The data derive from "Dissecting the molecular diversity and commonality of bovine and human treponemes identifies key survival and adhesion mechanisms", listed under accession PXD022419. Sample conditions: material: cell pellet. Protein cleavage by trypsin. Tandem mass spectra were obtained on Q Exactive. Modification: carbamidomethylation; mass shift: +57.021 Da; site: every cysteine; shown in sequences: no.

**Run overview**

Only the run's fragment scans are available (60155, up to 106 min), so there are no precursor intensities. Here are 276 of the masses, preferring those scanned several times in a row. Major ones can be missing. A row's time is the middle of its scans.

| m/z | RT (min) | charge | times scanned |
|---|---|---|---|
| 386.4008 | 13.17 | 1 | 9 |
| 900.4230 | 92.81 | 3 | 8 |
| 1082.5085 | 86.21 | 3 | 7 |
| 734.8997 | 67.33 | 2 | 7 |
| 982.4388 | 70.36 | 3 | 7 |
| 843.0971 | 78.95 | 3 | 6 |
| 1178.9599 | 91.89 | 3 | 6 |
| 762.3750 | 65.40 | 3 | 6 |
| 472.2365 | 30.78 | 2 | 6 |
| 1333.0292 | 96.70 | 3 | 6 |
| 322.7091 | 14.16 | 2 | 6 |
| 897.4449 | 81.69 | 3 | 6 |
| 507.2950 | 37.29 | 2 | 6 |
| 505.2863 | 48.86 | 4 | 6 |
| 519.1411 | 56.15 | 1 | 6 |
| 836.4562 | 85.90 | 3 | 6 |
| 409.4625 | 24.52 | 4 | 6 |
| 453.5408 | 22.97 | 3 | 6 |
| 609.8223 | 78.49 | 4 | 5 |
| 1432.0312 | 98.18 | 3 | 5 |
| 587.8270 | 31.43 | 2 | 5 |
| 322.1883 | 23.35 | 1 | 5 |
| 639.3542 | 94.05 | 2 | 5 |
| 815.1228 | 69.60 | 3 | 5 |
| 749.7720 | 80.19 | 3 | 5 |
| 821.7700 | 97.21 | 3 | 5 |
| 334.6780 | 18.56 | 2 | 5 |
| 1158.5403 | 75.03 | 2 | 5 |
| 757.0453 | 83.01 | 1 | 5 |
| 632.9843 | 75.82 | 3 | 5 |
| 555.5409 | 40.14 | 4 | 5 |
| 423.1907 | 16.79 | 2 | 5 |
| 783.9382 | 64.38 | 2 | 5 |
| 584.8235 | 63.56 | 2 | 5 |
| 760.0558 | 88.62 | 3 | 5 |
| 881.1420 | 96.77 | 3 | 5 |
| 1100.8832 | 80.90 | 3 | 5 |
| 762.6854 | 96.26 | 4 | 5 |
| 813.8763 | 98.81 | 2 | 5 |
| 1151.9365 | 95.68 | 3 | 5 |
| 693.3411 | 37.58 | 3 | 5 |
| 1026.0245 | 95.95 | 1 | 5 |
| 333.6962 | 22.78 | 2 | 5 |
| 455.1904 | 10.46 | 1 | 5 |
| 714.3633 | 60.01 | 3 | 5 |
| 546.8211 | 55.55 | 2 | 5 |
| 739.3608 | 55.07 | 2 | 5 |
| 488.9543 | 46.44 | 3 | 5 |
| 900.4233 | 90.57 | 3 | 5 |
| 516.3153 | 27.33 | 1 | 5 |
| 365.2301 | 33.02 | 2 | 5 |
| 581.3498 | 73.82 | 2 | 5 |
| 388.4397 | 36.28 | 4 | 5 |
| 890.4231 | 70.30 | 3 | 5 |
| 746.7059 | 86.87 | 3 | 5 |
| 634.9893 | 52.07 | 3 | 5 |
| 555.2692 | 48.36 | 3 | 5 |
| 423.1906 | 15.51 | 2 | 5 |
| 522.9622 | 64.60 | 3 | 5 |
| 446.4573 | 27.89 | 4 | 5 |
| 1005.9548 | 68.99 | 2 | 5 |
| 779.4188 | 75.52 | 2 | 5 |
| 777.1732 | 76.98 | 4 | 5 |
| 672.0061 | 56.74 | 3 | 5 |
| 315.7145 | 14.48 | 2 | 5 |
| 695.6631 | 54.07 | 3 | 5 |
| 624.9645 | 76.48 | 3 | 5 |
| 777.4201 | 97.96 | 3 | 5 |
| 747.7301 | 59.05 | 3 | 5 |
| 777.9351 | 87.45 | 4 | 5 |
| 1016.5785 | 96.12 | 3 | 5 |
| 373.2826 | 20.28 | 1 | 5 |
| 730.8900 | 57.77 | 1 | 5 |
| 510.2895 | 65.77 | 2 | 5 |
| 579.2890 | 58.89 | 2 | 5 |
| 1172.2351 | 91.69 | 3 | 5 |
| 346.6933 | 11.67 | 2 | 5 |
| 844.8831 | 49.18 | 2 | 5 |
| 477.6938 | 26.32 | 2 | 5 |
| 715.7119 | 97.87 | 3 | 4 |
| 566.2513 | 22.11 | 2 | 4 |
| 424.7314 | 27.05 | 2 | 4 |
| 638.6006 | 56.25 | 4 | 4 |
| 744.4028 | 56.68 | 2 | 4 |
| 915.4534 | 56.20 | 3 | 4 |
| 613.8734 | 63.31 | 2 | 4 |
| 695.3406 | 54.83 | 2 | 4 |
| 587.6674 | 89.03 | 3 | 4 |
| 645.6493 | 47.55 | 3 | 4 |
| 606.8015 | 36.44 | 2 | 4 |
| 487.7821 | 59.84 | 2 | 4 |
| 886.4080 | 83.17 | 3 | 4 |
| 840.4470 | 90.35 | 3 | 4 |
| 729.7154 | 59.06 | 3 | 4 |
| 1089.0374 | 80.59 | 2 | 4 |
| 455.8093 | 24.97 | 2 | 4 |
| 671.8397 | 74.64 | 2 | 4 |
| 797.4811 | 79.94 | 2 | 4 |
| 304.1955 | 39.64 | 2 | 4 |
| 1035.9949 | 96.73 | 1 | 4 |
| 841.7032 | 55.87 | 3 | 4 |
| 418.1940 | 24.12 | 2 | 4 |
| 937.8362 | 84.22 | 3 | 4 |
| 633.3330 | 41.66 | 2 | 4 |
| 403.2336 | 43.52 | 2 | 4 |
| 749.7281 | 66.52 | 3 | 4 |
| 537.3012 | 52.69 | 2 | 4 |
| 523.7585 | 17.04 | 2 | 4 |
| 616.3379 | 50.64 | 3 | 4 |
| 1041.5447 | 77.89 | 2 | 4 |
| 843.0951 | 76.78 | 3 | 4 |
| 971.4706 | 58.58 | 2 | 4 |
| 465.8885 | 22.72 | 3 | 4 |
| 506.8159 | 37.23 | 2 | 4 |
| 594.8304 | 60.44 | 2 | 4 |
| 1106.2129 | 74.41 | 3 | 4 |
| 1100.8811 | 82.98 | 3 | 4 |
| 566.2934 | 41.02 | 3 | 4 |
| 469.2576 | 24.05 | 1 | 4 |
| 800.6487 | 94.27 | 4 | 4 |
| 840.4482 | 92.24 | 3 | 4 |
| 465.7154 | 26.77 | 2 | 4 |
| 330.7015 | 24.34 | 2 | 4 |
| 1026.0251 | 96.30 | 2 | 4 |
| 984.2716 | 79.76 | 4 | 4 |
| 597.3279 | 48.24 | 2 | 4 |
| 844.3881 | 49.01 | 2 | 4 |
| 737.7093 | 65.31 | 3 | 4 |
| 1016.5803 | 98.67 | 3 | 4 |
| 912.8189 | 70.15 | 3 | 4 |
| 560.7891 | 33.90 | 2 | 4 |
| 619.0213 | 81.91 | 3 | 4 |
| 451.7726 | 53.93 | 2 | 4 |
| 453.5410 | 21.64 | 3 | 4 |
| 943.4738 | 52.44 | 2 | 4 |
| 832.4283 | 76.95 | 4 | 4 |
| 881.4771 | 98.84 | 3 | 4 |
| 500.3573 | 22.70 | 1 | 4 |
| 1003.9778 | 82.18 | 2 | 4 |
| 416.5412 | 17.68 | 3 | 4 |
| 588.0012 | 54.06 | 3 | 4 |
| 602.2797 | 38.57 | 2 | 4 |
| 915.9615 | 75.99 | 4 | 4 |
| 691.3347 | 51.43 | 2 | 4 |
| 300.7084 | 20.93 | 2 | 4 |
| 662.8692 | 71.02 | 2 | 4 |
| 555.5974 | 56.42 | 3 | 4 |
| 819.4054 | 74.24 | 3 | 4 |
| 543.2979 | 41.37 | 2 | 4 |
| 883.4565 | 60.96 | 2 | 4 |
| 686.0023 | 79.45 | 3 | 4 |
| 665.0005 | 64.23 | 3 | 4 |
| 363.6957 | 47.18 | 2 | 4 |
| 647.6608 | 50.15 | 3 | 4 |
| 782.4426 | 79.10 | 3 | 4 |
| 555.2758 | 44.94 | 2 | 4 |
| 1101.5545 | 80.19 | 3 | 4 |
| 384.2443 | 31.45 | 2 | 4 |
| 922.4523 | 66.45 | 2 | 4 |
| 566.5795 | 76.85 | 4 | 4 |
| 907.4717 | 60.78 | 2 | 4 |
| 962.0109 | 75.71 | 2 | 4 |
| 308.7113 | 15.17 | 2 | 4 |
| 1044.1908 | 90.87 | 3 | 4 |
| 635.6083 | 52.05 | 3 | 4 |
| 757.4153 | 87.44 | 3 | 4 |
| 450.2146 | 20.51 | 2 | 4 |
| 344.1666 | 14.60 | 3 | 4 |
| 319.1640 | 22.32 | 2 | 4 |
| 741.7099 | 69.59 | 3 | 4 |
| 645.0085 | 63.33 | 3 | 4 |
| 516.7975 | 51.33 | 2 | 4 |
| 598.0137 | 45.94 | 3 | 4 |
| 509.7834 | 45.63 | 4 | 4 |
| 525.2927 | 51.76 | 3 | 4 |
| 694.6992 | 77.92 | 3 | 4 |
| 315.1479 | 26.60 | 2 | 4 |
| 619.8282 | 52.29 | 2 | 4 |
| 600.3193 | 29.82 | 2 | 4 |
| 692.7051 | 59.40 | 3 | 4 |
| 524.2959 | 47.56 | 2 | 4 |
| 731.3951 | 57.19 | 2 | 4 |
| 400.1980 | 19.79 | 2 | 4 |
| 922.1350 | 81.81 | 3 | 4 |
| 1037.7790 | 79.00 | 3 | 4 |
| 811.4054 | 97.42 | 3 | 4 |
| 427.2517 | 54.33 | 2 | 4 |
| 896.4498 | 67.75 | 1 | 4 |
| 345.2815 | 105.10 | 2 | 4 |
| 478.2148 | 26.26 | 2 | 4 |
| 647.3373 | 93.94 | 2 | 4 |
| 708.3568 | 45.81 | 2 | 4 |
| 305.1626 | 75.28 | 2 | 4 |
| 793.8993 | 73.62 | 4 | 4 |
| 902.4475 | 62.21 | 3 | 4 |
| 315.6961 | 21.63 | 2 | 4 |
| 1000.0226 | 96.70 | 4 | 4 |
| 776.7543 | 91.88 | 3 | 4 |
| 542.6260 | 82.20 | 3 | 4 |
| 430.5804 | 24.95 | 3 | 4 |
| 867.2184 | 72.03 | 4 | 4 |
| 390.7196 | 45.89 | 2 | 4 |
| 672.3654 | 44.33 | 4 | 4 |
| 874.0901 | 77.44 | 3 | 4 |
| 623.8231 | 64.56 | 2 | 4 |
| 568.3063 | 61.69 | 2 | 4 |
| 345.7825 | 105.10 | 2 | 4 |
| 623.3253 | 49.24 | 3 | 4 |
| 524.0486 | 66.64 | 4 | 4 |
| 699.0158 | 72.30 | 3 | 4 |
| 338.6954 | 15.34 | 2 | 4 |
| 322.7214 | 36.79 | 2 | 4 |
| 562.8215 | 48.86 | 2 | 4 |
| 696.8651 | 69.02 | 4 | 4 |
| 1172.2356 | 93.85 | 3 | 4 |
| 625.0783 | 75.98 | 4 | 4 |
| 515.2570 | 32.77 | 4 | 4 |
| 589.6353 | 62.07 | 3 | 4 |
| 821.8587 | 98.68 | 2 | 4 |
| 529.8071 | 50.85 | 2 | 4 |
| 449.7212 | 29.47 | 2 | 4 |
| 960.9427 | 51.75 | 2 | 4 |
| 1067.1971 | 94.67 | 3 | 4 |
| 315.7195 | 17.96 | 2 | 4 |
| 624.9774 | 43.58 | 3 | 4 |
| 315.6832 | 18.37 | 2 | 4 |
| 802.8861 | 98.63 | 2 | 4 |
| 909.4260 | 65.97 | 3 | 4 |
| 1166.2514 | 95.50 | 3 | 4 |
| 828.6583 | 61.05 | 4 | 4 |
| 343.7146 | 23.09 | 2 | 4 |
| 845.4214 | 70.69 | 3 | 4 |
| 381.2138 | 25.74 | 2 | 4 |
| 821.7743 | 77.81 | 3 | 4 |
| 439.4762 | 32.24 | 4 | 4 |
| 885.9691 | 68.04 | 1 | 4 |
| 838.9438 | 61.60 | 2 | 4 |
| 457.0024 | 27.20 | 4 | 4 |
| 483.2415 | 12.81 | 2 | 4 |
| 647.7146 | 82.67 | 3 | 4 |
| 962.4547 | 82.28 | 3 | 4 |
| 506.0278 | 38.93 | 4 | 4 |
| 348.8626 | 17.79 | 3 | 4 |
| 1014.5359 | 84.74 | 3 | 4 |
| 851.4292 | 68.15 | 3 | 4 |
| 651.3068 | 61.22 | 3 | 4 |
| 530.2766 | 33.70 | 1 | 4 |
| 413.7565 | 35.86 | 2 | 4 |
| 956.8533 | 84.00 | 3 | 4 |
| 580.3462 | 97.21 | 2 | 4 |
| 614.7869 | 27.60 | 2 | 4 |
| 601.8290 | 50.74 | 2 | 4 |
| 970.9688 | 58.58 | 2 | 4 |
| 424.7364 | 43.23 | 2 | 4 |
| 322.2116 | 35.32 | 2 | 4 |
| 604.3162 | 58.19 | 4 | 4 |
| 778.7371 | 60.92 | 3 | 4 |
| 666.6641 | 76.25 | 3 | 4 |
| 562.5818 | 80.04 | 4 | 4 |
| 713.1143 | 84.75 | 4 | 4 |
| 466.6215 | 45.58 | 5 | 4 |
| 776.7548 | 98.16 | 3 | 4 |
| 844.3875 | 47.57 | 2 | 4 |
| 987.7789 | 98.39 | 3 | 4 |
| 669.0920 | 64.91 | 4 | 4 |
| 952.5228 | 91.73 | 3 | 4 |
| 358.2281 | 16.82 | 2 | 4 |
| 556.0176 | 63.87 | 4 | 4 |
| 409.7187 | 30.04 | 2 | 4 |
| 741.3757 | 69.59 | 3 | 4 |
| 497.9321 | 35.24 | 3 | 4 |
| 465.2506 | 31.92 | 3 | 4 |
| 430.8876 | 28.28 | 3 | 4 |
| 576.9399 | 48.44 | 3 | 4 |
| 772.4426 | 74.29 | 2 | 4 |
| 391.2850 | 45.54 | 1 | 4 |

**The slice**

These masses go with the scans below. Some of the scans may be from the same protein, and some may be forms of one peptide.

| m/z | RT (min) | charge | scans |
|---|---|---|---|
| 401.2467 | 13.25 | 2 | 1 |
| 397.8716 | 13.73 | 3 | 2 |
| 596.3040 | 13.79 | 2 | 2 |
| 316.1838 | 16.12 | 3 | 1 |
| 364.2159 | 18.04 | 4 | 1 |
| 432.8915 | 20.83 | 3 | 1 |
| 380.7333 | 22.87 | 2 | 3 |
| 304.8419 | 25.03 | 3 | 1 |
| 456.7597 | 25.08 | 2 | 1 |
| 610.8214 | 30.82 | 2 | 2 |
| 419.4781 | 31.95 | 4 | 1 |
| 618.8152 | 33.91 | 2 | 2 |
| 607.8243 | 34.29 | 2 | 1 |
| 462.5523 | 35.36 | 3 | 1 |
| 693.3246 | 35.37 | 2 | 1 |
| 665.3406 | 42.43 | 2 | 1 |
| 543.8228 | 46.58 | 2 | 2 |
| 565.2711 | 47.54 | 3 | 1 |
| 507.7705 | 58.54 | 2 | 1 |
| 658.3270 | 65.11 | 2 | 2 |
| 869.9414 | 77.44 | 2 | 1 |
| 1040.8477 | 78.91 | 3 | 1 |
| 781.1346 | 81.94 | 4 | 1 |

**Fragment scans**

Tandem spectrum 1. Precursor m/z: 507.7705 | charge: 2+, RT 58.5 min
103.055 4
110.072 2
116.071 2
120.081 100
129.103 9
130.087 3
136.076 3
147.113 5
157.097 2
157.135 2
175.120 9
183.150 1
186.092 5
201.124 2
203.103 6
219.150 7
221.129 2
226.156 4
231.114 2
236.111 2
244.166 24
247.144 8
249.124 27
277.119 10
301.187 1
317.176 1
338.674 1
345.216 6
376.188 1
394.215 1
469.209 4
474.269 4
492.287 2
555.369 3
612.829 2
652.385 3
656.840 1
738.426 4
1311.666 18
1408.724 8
Peak labels:
y1 +K 147.11
y2 +P 244.17
y3 +T 345.22
y4 +F 492.29
y6 +FV 738.43
b2 +FE 277.12
y1-H2O 129.10
y1-NH3 130.09
y2-H2O 226.16
y4-H2O 474.27
a2 249.12
internal FV-CO 219.15
internal FV 247.14
internal EFV 376.19
internal FVF 394.22
imm(F) 120.08
Matches: {"FEFVFTPK": 0.99}

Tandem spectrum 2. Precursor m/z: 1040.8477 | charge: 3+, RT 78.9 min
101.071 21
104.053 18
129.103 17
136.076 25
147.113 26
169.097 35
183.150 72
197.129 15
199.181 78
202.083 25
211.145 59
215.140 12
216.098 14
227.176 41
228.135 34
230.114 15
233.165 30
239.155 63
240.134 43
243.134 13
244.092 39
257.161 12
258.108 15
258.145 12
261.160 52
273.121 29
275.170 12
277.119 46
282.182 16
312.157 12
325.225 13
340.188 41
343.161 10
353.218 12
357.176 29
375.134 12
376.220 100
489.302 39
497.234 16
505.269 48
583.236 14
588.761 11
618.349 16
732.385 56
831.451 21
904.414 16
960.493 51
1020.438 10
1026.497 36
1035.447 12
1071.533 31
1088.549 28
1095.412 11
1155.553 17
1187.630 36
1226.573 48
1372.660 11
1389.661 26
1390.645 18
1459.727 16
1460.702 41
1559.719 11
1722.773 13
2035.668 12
Peak labels:
y1 +K 147.11
y2 +Q 275.17
y3 +T 376.22
y4 +I 489.30
y5 +E 618.35
y6 +N 732.39
y7 +V 831.45
y8 +E 960.49
y9 +Q 1088.55
y10 +V 1187.63
y13 +SNA 1459.73
b2 +II 227.18
b8 904.41
b9 +M 1035.45
y1-H2O 129.10
y2-H2O 257.16
y2-NH3 258.15
y9-NH3 1071.53
a2 199.18
internal ASG 216.10
internal GAV 228.14
internal SNA 273.12
internal EVN 343.16
internal VQE 357.18
internal MNE 375.13
imm(Q) 101.07
imm(M) 104.05
Matches: {"IITDSMNEMASGAVQISNAVQEVNEITQK": 0.99}

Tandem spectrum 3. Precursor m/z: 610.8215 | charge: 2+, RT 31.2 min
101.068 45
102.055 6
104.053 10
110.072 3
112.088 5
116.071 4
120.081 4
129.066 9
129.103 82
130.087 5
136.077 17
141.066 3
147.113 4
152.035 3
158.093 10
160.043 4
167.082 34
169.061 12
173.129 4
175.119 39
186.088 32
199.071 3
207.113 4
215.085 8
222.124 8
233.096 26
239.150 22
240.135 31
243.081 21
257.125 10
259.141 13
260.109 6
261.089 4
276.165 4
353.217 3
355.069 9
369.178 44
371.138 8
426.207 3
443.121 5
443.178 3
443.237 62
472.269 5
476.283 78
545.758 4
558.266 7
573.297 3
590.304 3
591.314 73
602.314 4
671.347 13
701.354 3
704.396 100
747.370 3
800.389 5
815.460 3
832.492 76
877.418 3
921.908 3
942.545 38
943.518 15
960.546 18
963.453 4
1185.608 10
Peak labels:
y1 +R 175.12
y2 +T 276.17
y4 +SL 476.28
y5 +D 591.31
y6 +L 704.40
y7 +K 832.49
y8 +Q 960.55
b2 +EM 261.09
y1-NH3 158.09
y2-NH3 259.14
y5-H2O 573.30
y7-NH3 815.46
y8-H2O 942.55
y8-NH3 943.52
y8-NH3²⁺ 472.27
b2-H2O 243.08
b3-H2O 371.14
a1 102.06
a2 233.10
precursor-NH3²⁺ 602.31
internal MQ 260.11
imm(M) 104.05
imm(R-NH3) 112.09
Matches: {"EMQKLDSLTR": 0.99}

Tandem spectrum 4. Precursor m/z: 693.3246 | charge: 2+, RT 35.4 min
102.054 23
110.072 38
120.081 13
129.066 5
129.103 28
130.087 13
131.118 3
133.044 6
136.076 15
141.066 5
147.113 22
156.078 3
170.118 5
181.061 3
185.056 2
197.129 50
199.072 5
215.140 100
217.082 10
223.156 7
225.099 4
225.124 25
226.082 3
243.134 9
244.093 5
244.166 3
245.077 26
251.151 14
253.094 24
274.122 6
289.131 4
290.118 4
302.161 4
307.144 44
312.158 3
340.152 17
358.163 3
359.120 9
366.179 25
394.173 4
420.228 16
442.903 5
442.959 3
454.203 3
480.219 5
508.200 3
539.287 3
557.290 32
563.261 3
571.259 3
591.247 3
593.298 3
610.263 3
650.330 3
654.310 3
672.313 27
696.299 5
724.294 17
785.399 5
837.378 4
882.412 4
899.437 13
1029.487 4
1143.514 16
Peak labels:
y1 +K 147.11
y2 +C 307.14
y3 +L 420.23
y4 +H 557.29
y5 +D 672.31
y6 +I 785.40
y7 +N 899.44
y9 +DE 1143.51
b2 +EL 243.13
b3 +D 358.16
y1-H2O 129.10
y1-NH3 130.09
y2-H2O 289.13
y2-NH3 290.12
y5-H2O 654.31
y7-NH3 882.41
y9-H2O²⁺ 563.26
b2-H2O 225.12
b3-H2O 340.15
a1 102.05
a2 215.14
internal DE-CO 217.08
internal HL-CO 223.16
internal DH-CO 225.10
internal EN-H2O 226.08
internal EN 244.09
internal DE 245.08
internal HL 251.15
internal DH 253.09
internal LC 274.12
internal DEN 359.12
internal IDH 366.18
internal NIDH 480.22
imm(H) 110.07
imm(C(cam)) 133.04
Matches: {"ELDENIDHLCK": 0.99}

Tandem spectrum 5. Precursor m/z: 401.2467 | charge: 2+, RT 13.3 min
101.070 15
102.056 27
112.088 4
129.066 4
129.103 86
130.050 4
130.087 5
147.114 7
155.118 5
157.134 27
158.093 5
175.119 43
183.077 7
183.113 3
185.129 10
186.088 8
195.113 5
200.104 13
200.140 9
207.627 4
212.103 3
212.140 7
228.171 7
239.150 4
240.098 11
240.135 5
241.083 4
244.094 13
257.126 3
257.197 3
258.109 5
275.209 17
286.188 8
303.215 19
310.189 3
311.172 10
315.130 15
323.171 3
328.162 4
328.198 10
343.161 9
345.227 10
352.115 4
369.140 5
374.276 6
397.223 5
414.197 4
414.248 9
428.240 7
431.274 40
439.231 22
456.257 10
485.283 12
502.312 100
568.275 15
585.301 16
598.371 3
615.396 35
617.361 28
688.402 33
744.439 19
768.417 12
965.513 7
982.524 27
Peak labels:
y1 +K 147.11
y2 +K 275.21
y3 +V 374.28
y5 +NE 617.36
y6 +A 688.40
b2 +LA 185.13
b6²⁺ 328.20
y1-H2O 129.10
y1-NH3 130.09
y2-H2O 257.20
a2 157.13
imm(E) 102.06
Matches: {"LANEVKK": 0.95}
Looks chimeric with: KAQQELAQKR (3+), giving y1 175.12, b2 200.14, y2 303.22, y3 431.27, b4 456.26, y4 502.31, b5 585.30, y5 615.40, y6 744.44

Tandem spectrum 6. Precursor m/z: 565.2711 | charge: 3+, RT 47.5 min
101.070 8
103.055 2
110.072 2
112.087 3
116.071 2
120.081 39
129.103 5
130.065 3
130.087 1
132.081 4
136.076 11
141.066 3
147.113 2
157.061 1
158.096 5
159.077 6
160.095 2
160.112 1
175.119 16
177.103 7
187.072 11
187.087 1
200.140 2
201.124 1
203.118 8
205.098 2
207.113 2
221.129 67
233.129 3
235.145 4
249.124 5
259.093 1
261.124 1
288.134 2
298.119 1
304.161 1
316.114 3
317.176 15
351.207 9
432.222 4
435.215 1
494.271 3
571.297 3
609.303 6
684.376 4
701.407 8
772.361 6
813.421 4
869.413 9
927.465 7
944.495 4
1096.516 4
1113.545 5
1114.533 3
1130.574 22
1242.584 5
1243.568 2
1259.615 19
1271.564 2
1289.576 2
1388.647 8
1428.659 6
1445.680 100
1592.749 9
Peak labels:
y1 +R 175.12
y2 +E 304.16
y3 +Q 432.22
y5 +LR 701.41
y5²⁺ 351.21
y7 +NE 944.50
y8 +W 1130.57
y9 +E 1259.62
y10 +E 1388.65
y11 +G 1445.68
y12 +F 1592.75
b2 +TF 249.12
y4-NH3 571.30
y5-NH3 684.38
y6-NH3 813.42
y7-NH3 927.47
y8-NH3 1113.55
y9-NH3 1242.58
y11-NH3 1428.66
b3-H2O 288.13
a2 221.13
internal GE-CO 159.08
internal FG-CO 177.10
internal GE 187.07
internal FG 205.10
internal EE 259.09
internal GEE 316.11
imm(Q) 101.07
imm(R-NH3) 112.09
imm(F) 120.08
Matches: {"TFGEEWNELRQER": 0.99}

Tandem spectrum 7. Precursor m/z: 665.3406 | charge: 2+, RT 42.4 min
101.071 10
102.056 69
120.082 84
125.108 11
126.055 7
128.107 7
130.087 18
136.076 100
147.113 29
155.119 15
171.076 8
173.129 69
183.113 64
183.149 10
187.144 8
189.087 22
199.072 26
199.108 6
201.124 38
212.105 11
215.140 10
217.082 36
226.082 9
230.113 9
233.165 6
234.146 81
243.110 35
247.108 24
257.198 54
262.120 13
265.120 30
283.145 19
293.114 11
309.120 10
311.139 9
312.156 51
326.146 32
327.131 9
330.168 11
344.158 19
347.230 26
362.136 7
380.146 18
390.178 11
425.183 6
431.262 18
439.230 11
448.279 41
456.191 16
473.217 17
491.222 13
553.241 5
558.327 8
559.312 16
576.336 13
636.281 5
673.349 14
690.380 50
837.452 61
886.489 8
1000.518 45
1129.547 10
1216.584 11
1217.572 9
Peak labels:
y1 +K 147.11
y2 +S 234.15
y3 +I 347.23
y4 +T 448.28
y5 +Q 576.34
y6 +N 690.38
y7 +F 837.45
y8 +Y 1000.52
y9 +E 1129.55
y10 +S 1216.58
b2 +LS 201.12
b3 +E 330.17
y1-NH3 130.09
y5-H2O 558.33
y5-NH3 559.31
y6-NH3 673.35
b2-H2O 183.11
b3-H2O 312.16
a2 173.13
internal TI-CO 187.14
internal SE-CO 189.09
internal SE-H2O 199.07
internal QT-H2O 212.11
internal TI 215.14
internal SE 217.08
internal QT 230.11
internal NQ 243.11
internal FN 262.12
internal EY-CO 265.12
internal YF-CO 283.15
internal EY 293.11
internal YF 311.14
internal NQT-H2O 326.15
internal NQT 344.16
internal SEY-H2O 362.14
internal SEY 380.15
internal FNQ 390.18
internal YFN 425.18
internal YFNQ 553.24
imm(Q) 101.07
imm(E) 102.06
imm(F) 120.08
imm(Y) 136.08
Matches: {"LSEYFNQTISK": 0.99}

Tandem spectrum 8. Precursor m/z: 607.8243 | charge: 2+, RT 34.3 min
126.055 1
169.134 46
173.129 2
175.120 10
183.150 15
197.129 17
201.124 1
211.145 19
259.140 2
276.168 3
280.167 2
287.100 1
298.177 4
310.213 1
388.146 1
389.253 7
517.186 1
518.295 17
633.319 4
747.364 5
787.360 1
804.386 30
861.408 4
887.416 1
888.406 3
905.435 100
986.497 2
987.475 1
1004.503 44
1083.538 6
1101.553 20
Peak labels:
y1 +R 175.12
y2 +T 276.17
y3 +I 389.25
y4 +E 518.30
y5 +D 633.32
y6 +N 747.36
y7 +G 804.39
y8 +T 905.44
y9 +V 1004.50
y10 +P 1101.55
b2 +LP 211.15
b3 +V 310.21
y2-NH3 259.14
y7-NH3 787.36
y8-H2O 887.42
y8-NH3 888.41
y9-H2O 986.50
y9-NH3 987.48
y10-H2O 1083.54
a2 183.15
internal PV-CO 169.13
internal VT-CO 173.13
internal PV 197.13
internal VT 201.12
internal PVT-H2O 280.17
internal GND 287.10
internal PVT 298.18
internal TGND 388.15
Matches: {"LPVTGNDEITR": 0.99}

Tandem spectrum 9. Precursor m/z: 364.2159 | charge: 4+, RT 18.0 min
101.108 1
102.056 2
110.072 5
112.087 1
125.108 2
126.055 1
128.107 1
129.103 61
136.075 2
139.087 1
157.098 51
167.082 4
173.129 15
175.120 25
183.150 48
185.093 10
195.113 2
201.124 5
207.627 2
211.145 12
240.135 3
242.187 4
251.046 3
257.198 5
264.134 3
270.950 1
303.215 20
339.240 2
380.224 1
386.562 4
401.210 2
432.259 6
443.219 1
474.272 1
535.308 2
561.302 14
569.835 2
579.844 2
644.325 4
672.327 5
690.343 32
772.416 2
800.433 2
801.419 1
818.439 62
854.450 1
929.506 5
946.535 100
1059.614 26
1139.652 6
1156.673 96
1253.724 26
Peak labels:
y1 +R 175.12
y10 1156.67
y11 +P 1253.72
b2 +TV 201.12
y10-NH3 1139.65
y10-H2O²⁺ 569.84
a2 173.13
imm(R-NH3) 112.09
Matches: {"TVPLIISLVNDNR": 0.30}

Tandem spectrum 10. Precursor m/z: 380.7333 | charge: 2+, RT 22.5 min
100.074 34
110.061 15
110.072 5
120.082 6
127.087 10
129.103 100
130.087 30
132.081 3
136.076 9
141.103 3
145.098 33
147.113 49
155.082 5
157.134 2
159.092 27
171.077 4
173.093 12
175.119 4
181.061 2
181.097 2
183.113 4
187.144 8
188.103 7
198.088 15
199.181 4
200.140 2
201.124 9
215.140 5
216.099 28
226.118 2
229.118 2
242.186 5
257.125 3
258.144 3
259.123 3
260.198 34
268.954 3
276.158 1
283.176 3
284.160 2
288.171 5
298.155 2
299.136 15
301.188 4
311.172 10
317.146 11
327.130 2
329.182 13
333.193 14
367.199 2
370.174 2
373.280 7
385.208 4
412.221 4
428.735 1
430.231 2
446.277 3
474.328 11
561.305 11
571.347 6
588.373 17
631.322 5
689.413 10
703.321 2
Peak labels:
y1 +K 147.11
y2 +L 260.20
y3 +I 373.28
y4 +T 474.33
y5 +N 588.37
y6 +T 689.41
b2 +AT 173.09
y1-H2O 129.10
y1-NH3 130.09
y2-H2O 242.19
y5-NH3 571.35
b2-H2O 155.08
b4-H2O 370.17
a2 145.10
internal TNT-H2O 299.14
internal NTI-H2O 311.17
internal TNT 317.15
internal NTI 329.18
internal TNTI 430.23
Matches: {"ATNTILK": 0.98}

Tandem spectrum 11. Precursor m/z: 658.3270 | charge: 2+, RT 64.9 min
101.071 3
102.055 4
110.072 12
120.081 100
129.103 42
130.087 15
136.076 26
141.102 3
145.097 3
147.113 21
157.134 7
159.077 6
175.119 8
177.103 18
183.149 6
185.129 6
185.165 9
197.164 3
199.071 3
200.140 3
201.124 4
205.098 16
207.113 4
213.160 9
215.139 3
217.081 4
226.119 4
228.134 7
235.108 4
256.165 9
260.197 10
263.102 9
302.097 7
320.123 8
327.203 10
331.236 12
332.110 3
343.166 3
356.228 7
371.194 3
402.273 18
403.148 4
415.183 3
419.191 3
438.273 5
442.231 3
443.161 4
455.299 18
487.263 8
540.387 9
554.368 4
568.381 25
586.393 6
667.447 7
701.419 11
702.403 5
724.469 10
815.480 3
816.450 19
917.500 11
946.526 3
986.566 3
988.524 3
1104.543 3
Peak labels: nothing assigned
Matches: unassigned
A peptide near this m/z would explain some peaks: KNIVIVGFDATDDAIAAIK (3+), giving y1 147.11, y2 260.20, y3 331.24, b3 356.23, y4 402.27, b4 455.30, b5 568.38, y6 586.39, b6 667.45, y7 701.42, b7 724.47, y8 816.45, y9 917.50, b9 986.57

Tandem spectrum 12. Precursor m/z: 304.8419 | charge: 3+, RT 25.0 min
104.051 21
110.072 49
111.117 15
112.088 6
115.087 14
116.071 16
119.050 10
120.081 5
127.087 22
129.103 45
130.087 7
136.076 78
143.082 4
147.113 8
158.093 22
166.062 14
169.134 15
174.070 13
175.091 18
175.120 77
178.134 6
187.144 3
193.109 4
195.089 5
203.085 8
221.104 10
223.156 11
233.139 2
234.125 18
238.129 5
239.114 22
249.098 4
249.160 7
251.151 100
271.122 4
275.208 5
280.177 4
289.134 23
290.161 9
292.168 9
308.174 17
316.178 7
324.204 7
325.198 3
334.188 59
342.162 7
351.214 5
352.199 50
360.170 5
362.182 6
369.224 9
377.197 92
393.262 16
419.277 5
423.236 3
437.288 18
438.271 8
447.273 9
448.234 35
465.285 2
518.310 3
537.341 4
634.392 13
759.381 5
Peak labels:
y1 +R 175.12
y3 +AM 377.20
y4 +A 448.23
b2 +LH 251.15
b3 +T 352.20
b4 +I 465.29
y1-NH3 158.09
y2-NH3 289.13
y3-NH3 360.17
b2-H2O 233.14
b3-H2O 334.19
b4-H2O 447.27
b5-H2O 518.31
a2 223.16
a3 324.20
a4 437.29
internal AA-CO 115.09
internal AA 143.08
internal AM-CO 175.09
internal AM 203.09
internal HT-H2O 221.10
internal HT 239.11
internal HTIA 423.24
imm(M) 104.05
imm(H) 110.07
imm(R-NH3) 112.09
Matches: {"LHTIAAMR": 0.99}

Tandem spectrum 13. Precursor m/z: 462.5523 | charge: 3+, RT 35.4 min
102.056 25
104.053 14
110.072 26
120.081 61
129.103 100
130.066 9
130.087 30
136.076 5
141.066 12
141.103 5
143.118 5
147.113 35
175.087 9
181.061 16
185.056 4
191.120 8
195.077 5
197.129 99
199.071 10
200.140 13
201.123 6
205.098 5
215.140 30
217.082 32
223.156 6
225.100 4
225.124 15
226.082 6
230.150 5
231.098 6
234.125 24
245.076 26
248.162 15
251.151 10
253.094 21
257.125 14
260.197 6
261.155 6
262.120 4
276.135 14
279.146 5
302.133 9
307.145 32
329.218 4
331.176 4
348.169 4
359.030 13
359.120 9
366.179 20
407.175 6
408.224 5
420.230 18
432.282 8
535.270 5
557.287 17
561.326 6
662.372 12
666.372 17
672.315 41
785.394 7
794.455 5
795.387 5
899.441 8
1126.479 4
Same neutral mass as scan 4, in a different charge state and at about the same time. Shared peaks include scan 4's y1, y2, y3, y4, y5, y6 and y7.
Peak labels:
y1 +K 147.11
y2 +C 307.15
y3 +L 420.23
y4 +H 557.29
y4²⁺ 279.15
y5 +D 672.32
y6 +I 785.39
y7 +N 899.44
y1-H2O 129.10
y1-NH3 130.09
y9-NH3 1126.48
b2-H2O 225.12
a1 102.06
a2 215.14
internal DEN 359.12
internal IDH 366.18
imm(H) 110.07
Matches: {"ELDENIDHLCK": 0.99}

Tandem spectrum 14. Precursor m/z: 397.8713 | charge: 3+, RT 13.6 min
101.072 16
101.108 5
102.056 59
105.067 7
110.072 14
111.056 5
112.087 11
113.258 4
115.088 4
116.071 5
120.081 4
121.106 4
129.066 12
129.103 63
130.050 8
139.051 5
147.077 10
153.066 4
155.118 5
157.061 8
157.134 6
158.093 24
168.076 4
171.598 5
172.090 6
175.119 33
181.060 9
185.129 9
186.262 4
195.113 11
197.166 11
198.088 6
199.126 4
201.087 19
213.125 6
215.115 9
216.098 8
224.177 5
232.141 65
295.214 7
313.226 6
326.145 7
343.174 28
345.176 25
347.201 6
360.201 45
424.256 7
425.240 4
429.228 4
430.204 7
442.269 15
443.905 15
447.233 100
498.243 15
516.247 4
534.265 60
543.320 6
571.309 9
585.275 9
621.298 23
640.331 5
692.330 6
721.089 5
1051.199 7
Peak labels:
y1 +R 175.12
y2 +G 232.14
y3 +Q 360.20
y4 +S 447.23
y5 +S 534.27
y6 +S 621.30
b3 +KLA 313.23
b4 +E 442.27
b5 +E 571.31
y1-NH3 158.09
y2-NH3 215.12
y3-NH3 343.17
y3-NH3²⁺ 172.09
y4-H2O 429.23
y4-NH3 430.20
b2-H2O 224.18
b3-H2O 295.21
b4-H2O 424.26
b4-NH3 425.24
b4-NH3²⁺ 213.13
b6-H2O 640.33
a1 101.11
internal LA-CO 157.13
internal LA 185.13
internal SQ-H2O 198.09
internal AE 201.09
internal SQ 216.10
imm(Q) 101.07
imm(E) 102.06
imm(R-NH3) 112.09
Matches: {"KLAEESSSQGR": 0.99}

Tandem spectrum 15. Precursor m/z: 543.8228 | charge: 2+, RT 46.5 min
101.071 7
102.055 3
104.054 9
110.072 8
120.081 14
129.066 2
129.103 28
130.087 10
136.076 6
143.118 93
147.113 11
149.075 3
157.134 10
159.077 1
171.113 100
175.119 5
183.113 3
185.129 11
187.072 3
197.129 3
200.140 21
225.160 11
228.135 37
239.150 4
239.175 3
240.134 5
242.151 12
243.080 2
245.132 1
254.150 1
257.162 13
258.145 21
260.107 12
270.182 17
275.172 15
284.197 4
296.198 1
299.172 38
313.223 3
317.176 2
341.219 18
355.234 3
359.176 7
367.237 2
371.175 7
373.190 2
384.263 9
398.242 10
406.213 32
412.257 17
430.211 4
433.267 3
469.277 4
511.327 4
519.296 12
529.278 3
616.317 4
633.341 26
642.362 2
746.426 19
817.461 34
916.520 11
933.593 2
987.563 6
Peak labels:
y1 +K 147.11
y2 +Q 275.17
y3 +M 406.21
y4 +I 519.30
y5 +N 633.34
y5²⁺ 317.18
y6 +I 746.43
y7 +A 817.46
y8 +V 916.52
y9 +A 987.56
b2 +VA 171.11
b3 +V 270.18
b4 +A 341.22
y1-H2O 129.10
y1-NH3 130.09
y2-H2O 257.16
y2-NH3 258.15
y5-NH3 616.32
a2 143.12
a4 313.22
internal AI-CO 157.13
internal AI 185.13
internal IN-CO 200.14
internal IN 228.14
internal AVA 242.15
internal IM 245.13
internal MQ 260.11
internal VAI 284.20
internal AIN 299.17
internal AVAI 355.23
internal NIM 359.18
internal IMQ 373.19
internal VAIN 398.24
internal AINI 412.26
imm(Q) 101.07
imm(M) 104.05
Matches: {"VAVAINIMQK": 0.99}

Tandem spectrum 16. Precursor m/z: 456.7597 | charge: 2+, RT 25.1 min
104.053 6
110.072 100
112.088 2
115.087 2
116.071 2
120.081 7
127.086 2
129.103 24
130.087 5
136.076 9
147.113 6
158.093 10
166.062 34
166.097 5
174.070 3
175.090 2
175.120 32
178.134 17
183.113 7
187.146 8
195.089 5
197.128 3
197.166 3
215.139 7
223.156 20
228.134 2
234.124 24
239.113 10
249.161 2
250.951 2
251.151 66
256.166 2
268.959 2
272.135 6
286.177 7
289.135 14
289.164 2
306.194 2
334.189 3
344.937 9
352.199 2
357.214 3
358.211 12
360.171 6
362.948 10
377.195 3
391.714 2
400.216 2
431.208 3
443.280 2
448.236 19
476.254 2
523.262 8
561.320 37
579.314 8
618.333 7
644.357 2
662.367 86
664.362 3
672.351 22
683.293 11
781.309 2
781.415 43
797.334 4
Same neutral mass as scan 12, at another charge and at about the same time. The peaks in common include that scan's b2, b3, y1, y3 and y4.
Peak labels:
y1 +R 175.12
y3 +AM 377.20
y4 +A 448.24
y5 +I 561.32
y6 +T 662.37
y7²⁺ +H 400.22
b2 +LH 251.15
b3 +T 352.20
y1-NH3 158.09
y2-NH3 289.14
y3-NH3 360.17
y4-NH3 431.21
y6-H2O 644.36
y7-H2O 781.42
b3-H2O 334.19
a2 223.16
internal TI-CO 187.15
internal TI-H2O 197.13
internal TI 215.14
internal HT 239.11
internal IAA 256.17
internal TIA 286.18
internal TIAA 357.21
imm(M) 104.05
imm(H) 110.07
imm(R-NH3) 112.09
Matches: {"LHTIAAMR": 0.99}

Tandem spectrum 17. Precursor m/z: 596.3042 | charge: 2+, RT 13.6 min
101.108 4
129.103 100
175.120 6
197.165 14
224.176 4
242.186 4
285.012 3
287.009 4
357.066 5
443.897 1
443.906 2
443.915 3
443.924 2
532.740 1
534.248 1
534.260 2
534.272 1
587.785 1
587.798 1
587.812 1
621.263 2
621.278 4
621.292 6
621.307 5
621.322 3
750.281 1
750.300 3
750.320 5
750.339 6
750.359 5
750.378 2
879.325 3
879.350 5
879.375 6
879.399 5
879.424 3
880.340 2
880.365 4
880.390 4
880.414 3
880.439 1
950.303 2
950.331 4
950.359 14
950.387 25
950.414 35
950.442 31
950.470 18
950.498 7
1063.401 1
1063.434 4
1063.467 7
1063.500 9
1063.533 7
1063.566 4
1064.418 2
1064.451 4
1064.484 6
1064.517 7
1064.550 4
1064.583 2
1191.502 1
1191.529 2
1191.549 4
Same neutral mass as scan 14, at another charge and at about the same time. Shared peaks include that scan's y1, y5 and y6.
Peak labels:
y1 +R 175.12
y5 534.26
y6 +S 621.29
y7 +E 750.34
y8 +E 879.38
y9 +A 950.41
y10 +L 1063.50
b2 +KL 242.19
b2-H2O 224.18
a1 101.11
precursor-NH3²⁺ 587.79
Matches: {"KLAEESSSQGR": 0.99}

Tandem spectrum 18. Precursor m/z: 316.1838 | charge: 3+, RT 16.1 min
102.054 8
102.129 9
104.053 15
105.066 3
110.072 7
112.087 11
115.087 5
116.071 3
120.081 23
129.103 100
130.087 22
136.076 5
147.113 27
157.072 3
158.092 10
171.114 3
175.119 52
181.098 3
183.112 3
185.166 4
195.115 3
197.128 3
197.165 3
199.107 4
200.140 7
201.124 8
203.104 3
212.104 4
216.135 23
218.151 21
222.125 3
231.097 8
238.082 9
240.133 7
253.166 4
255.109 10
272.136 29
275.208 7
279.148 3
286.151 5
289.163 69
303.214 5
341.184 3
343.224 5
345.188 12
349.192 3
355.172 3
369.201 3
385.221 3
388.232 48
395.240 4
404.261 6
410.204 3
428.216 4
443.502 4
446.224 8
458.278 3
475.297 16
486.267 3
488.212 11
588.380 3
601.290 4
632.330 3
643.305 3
Peak labels:
y1 +R 175.12
y2 +N 289.16
y3 +V 388.23
b2 +SK 216.14
b4 +TE 446.22
y1-NH3 158.09
y2-NH3 272.14
b2-NH3 199.11
b4-H2O 428.22
imm(E) 102.05
imm(R-NH3) 112.09
Matches: {"SKTELVNR": 0.95}

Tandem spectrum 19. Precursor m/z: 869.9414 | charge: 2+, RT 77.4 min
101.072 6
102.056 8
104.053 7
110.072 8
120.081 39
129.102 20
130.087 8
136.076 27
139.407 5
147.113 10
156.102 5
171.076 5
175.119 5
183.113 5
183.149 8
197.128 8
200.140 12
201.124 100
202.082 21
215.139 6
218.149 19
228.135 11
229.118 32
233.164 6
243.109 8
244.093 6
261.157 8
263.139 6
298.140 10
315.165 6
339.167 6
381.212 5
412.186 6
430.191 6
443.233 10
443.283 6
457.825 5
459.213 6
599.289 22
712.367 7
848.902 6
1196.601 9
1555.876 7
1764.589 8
Peak labels:
y1 +K 147.11
y2 +A 218.15
y3 +Y 381.21
y5 +SM 599.29
y6 +I 712.37
y10 1196.60
b2 +DI 229.12
b4 +SN 430.19
y1-H2O 129.10
y1-NH3 130.09
y2-H2O 200.14
b3-H2O 298.14
b4-H2O 412.19
a2 201.12
internal SN 202.08
internal NI 228.14
internal NQ 243.11
internal EN 244.09
internal ISN 315.17
imm(Q) 101.07
imm(E) 102.06
imm(M) 104.05
imm(Y) 136.08
Matches: {"DISNIENQIISMYAK": 0.99}

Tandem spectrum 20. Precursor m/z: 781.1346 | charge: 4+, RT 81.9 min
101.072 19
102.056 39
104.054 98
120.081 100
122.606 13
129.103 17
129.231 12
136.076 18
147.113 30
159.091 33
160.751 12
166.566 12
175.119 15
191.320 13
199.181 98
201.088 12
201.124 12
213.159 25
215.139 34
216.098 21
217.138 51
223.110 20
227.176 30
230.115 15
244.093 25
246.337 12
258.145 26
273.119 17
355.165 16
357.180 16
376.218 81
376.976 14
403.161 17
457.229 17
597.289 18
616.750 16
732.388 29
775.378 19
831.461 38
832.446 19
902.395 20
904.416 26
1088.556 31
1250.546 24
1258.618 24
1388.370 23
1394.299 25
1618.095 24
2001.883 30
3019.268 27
Compared with scan 2, the neutral mass is about 0.99 Da heavier. The peaks in common include scan 2's b2, b8, y1, y3, y6, y7 and y9.
Peak labels:
y1 +K 147.11
y3 +TQ 376.22
y6 +NEI 732.39
y7 +V 831.46
y9 +QE 1088.56
b2 +II 227.18
b7 775.38
b8 +E 904.42
b12 1250.55
y1-H2O 129.10
y2-NH3 258.15
a2 199.18
internal ASG 216.10
internal VQE 357.18
imm(Q) 101.07
imm(E) 102.06
imm(M) 104.05
Matches: {"IITDSMNEMASGAVQISN[Deamidated]AVQEVNEITQK": 0.60, "IITDSMNEMASGAVQ[Deamidated]ISNAVQEVNEITQK": 0.15, "IITDSMNEMASGAVQISNAVQEVNEITQK via the M+1 peak": 0.10}

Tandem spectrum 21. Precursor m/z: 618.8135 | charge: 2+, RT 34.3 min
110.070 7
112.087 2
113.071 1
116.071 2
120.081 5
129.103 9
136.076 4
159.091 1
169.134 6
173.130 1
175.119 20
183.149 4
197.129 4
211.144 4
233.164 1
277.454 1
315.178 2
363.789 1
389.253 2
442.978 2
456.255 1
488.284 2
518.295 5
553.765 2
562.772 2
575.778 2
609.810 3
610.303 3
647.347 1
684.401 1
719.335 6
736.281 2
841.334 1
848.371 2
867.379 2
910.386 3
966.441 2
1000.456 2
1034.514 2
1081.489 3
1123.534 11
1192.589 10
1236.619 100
Against scan 8, the neutral mass is about 21.98 Da heavier. The peaks in common include that scan's b2, y1, y3 and y4. Shifted by that mass: that scan's y10 to 1123.53.
Peak labels:
y1 +R 175.12
y3 +IT 389.25
y4 +E 518.30
y10 1123.53
b2 +LP 211.14
b7 719.34
b8 +E 848.37
y8-NH3 910.39
y10-NH3²⁺ 553.77
a2 183.15
precursor-H2O²⁺ 609.81
precursor-NH3²⁺ 610.30
precursor 1236.62
imm(R-NH3) 112.09
Matches: {"LPVTGNDEITR with a sodium ion in place of a proton (+21.982 Da); the site is not settled": 0.90}

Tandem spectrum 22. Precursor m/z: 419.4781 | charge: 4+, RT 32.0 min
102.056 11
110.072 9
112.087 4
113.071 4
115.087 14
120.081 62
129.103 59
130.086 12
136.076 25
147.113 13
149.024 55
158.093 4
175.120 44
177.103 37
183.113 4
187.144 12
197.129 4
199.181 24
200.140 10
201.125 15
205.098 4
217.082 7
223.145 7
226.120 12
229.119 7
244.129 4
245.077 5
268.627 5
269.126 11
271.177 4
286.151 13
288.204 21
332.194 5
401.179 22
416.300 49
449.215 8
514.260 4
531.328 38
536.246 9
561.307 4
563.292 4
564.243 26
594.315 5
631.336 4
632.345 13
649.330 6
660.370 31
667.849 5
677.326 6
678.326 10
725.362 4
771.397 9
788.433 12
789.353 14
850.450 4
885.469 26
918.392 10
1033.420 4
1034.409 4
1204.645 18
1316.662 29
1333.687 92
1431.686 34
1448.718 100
Peak labels:
y1 +R 175.12
y2 +I 288.20
y3 +K 416.30
y4 +D 531.33
y5 +E 660.37
y6 +Q 788.43
y9 +RYP 1204.65
y10 +E 1333.69
y11 +D 1448.72
y1-NH3 158.09
y2-NH3 271.18
y3-NH3²⁺ 200.14
y6-NH3 771.40
y9-NH3²⁺ 594.32
y10-NH3 1316.66
y11-NH3 1431.69
a2 199.18
internal LD-CO 201.13
internal DE-CO 217.08
internal PQ 226.12
internal LD 229.12
internal DK 244.13
internal DE 245.08
internal ER 286.15
internal DER 401.18
internal ERY 449.22
internal LDER 514.26
internal DERY 564.24
imm(E) 102.06
imm(R-NH3) 112.09
imm(Y) 136.08
Matches: {"ILDERYPQEDKIR": 0.99}

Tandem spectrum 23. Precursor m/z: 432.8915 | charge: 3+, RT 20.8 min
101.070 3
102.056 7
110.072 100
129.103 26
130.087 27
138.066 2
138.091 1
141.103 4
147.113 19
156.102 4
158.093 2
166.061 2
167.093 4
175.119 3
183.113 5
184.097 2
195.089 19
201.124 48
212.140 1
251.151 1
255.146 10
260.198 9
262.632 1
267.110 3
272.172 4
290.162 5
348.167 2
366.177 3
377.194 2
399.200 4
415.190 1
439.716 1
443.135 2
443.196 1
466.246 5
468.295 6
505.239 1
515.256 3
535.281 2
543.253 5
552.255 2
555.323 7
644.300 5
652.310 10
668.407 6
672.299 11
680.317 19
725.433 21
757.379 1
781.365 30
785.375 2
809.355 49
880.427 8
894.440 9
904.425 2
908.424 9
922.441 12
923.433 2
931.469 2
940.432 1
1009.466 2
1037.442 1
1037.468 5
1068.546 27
Peak labels:
y1 +K 147.11
y2 +L 260.20
y7²⁺ 466.25
y8 +H 1068.55
b3 +DLH 366.18
b7 908.42
b8 +E 1037.47
y1-H2O 129.10
y1-NH3 130.09
b3-H2O 348.17
a2 201.12
a7 880.43
a8 1009.47
internal LH 251.15
internal HE 267.11
internal EREQ 543.25
internal HERE 552.26
imm(Q) 101.07
imm(E) 102.06
imm(H) 110.07
Matches: {"DLHEREQELK": 0.99}
Looks chimeric with: HGISPVPR (2+), giving y1 175.12, b2 195.09, y2 272.17, y4 468.30, y5 555.32, y6 668.41, y7 725.43

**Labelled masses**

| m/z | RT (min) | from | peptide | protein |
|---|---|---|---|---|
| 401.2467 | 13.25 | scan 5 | LANEVKK | HAMP domain protein (A0A0B7GWS7) |
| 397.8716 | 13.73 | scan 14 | KLAEESSSQGR | HAMP domain protein (A0A0B7GWS7) |
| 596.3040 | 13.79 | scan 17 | KLAEESSSQGR | HAMP domain protein (A0A0B7GWS7) |
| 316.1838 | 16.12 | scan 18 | SKTELVNR | IS630 family transposase (A0A5D5BRH9) |
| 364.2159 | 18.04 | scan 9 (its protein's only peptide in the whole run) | TVPLIISLVNDNR (only a guess) | Uncharacterized protein (A0AA87NQY7), if the peptide is right (rests on one peptide) |
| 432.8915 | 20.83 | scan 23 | DLHEREQELK | Uncharacterized protein (A0A0B7GVF9) |
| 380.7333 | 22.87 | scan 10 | ATNTILK | Uncharacterized protein (A0A0B7GVF9) |
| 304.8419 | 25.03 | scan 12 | LHTIAAMR | Uncharacterized protein (A0A0B7GVF9) |
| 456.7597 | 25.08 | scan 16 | LHTIAAMR | Uncharacterized protein (A0A0B7GVF9) |
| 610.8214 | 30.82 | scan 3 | EMQKLDSLTR | HAMP domain protein (A0A0B7GWS7) |
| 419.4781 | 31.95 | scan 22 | ILDERYPQEDKIR | IS630 family transposase (A0A5D5BRH9) |
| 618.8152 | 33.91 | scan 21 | LPVTGNDEITR with a sodium ion in place of a proton (+21.982 Da); the site is not settled | HAMP domain protein (A0A0B7GWS7) |
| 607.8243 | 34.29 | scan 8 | LPVTGNDEITR | HAMP domain protein (A0A0B7GWS7) |
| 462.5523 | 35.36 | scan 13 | ELDENIDHLCK | Uncharacterized protein (A0A0B7GVF9) |
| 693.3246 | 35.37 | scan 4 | ELDENIDHLCK | Uncharacterized protein (A0A0B7GVF9) |
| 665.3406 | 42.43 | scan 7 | LSEYFNQTISK | HAMP domain protein (A0A0B7GWS7) |
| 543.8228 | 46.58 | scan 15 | VAVAINIMQK | HAMP domain protein (A0A0B7GWS7) |
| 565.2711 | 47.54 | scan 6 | TFGEEWNELRQER | Uncharacterized protein (A0A0B7GVF9) |
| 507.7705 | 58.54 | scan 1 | FEFVFTPK | IS630 family transposase (A0A5D5BRH9) |
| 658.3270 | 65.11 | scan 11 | unassigned | - |
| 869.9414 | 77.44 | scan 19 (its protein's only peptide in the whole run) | DISNIENQIISMYAK | Mutator family transposase (A0A0B7GPT8) (rests on one peptide) |
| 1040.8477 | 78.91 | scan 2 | IITDSMNEMASGAVQISNAVQEVNEITQK | HAMP domain protein (A0A0B7GWS7) |
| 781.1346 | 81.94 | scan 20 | IITDSMNEMASGAVQISN[Deamidated]AVQEVNEITQK (uncertain) | HAMP domain protein (A0A0B7GWS7) |

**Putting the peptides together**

- Scans 1, 18 and 22: 3 peptides of IS630 family transposase (FUT82_05390, A0A5D5BRH9, Treponema phagedenis). These scans cover residues 275-287, 312-319 and 346-353 of its 398 residues.
- Scans 2, 3, 5, 7, 8, 14, 15, 17, 20 and 21: 7 peptides of HAMP domain protein (TPHV1_70002, A0A0B7GWS7, Treponema phagedenis). These scans cover residues 353-374, 498-507, 559-569, 658-696 and 704-710 of its 713 residues.
- Scans 4, 6, 10, 12, 13, 16 and 23: 5 peptides of Uncharacterized protein (FUT82_10905, A0A0B7GVF9, Treponema phagedenis). These scans cover residues 14-23, 49-61, 64-70, 266-276 and 308-315 of its 394 residues.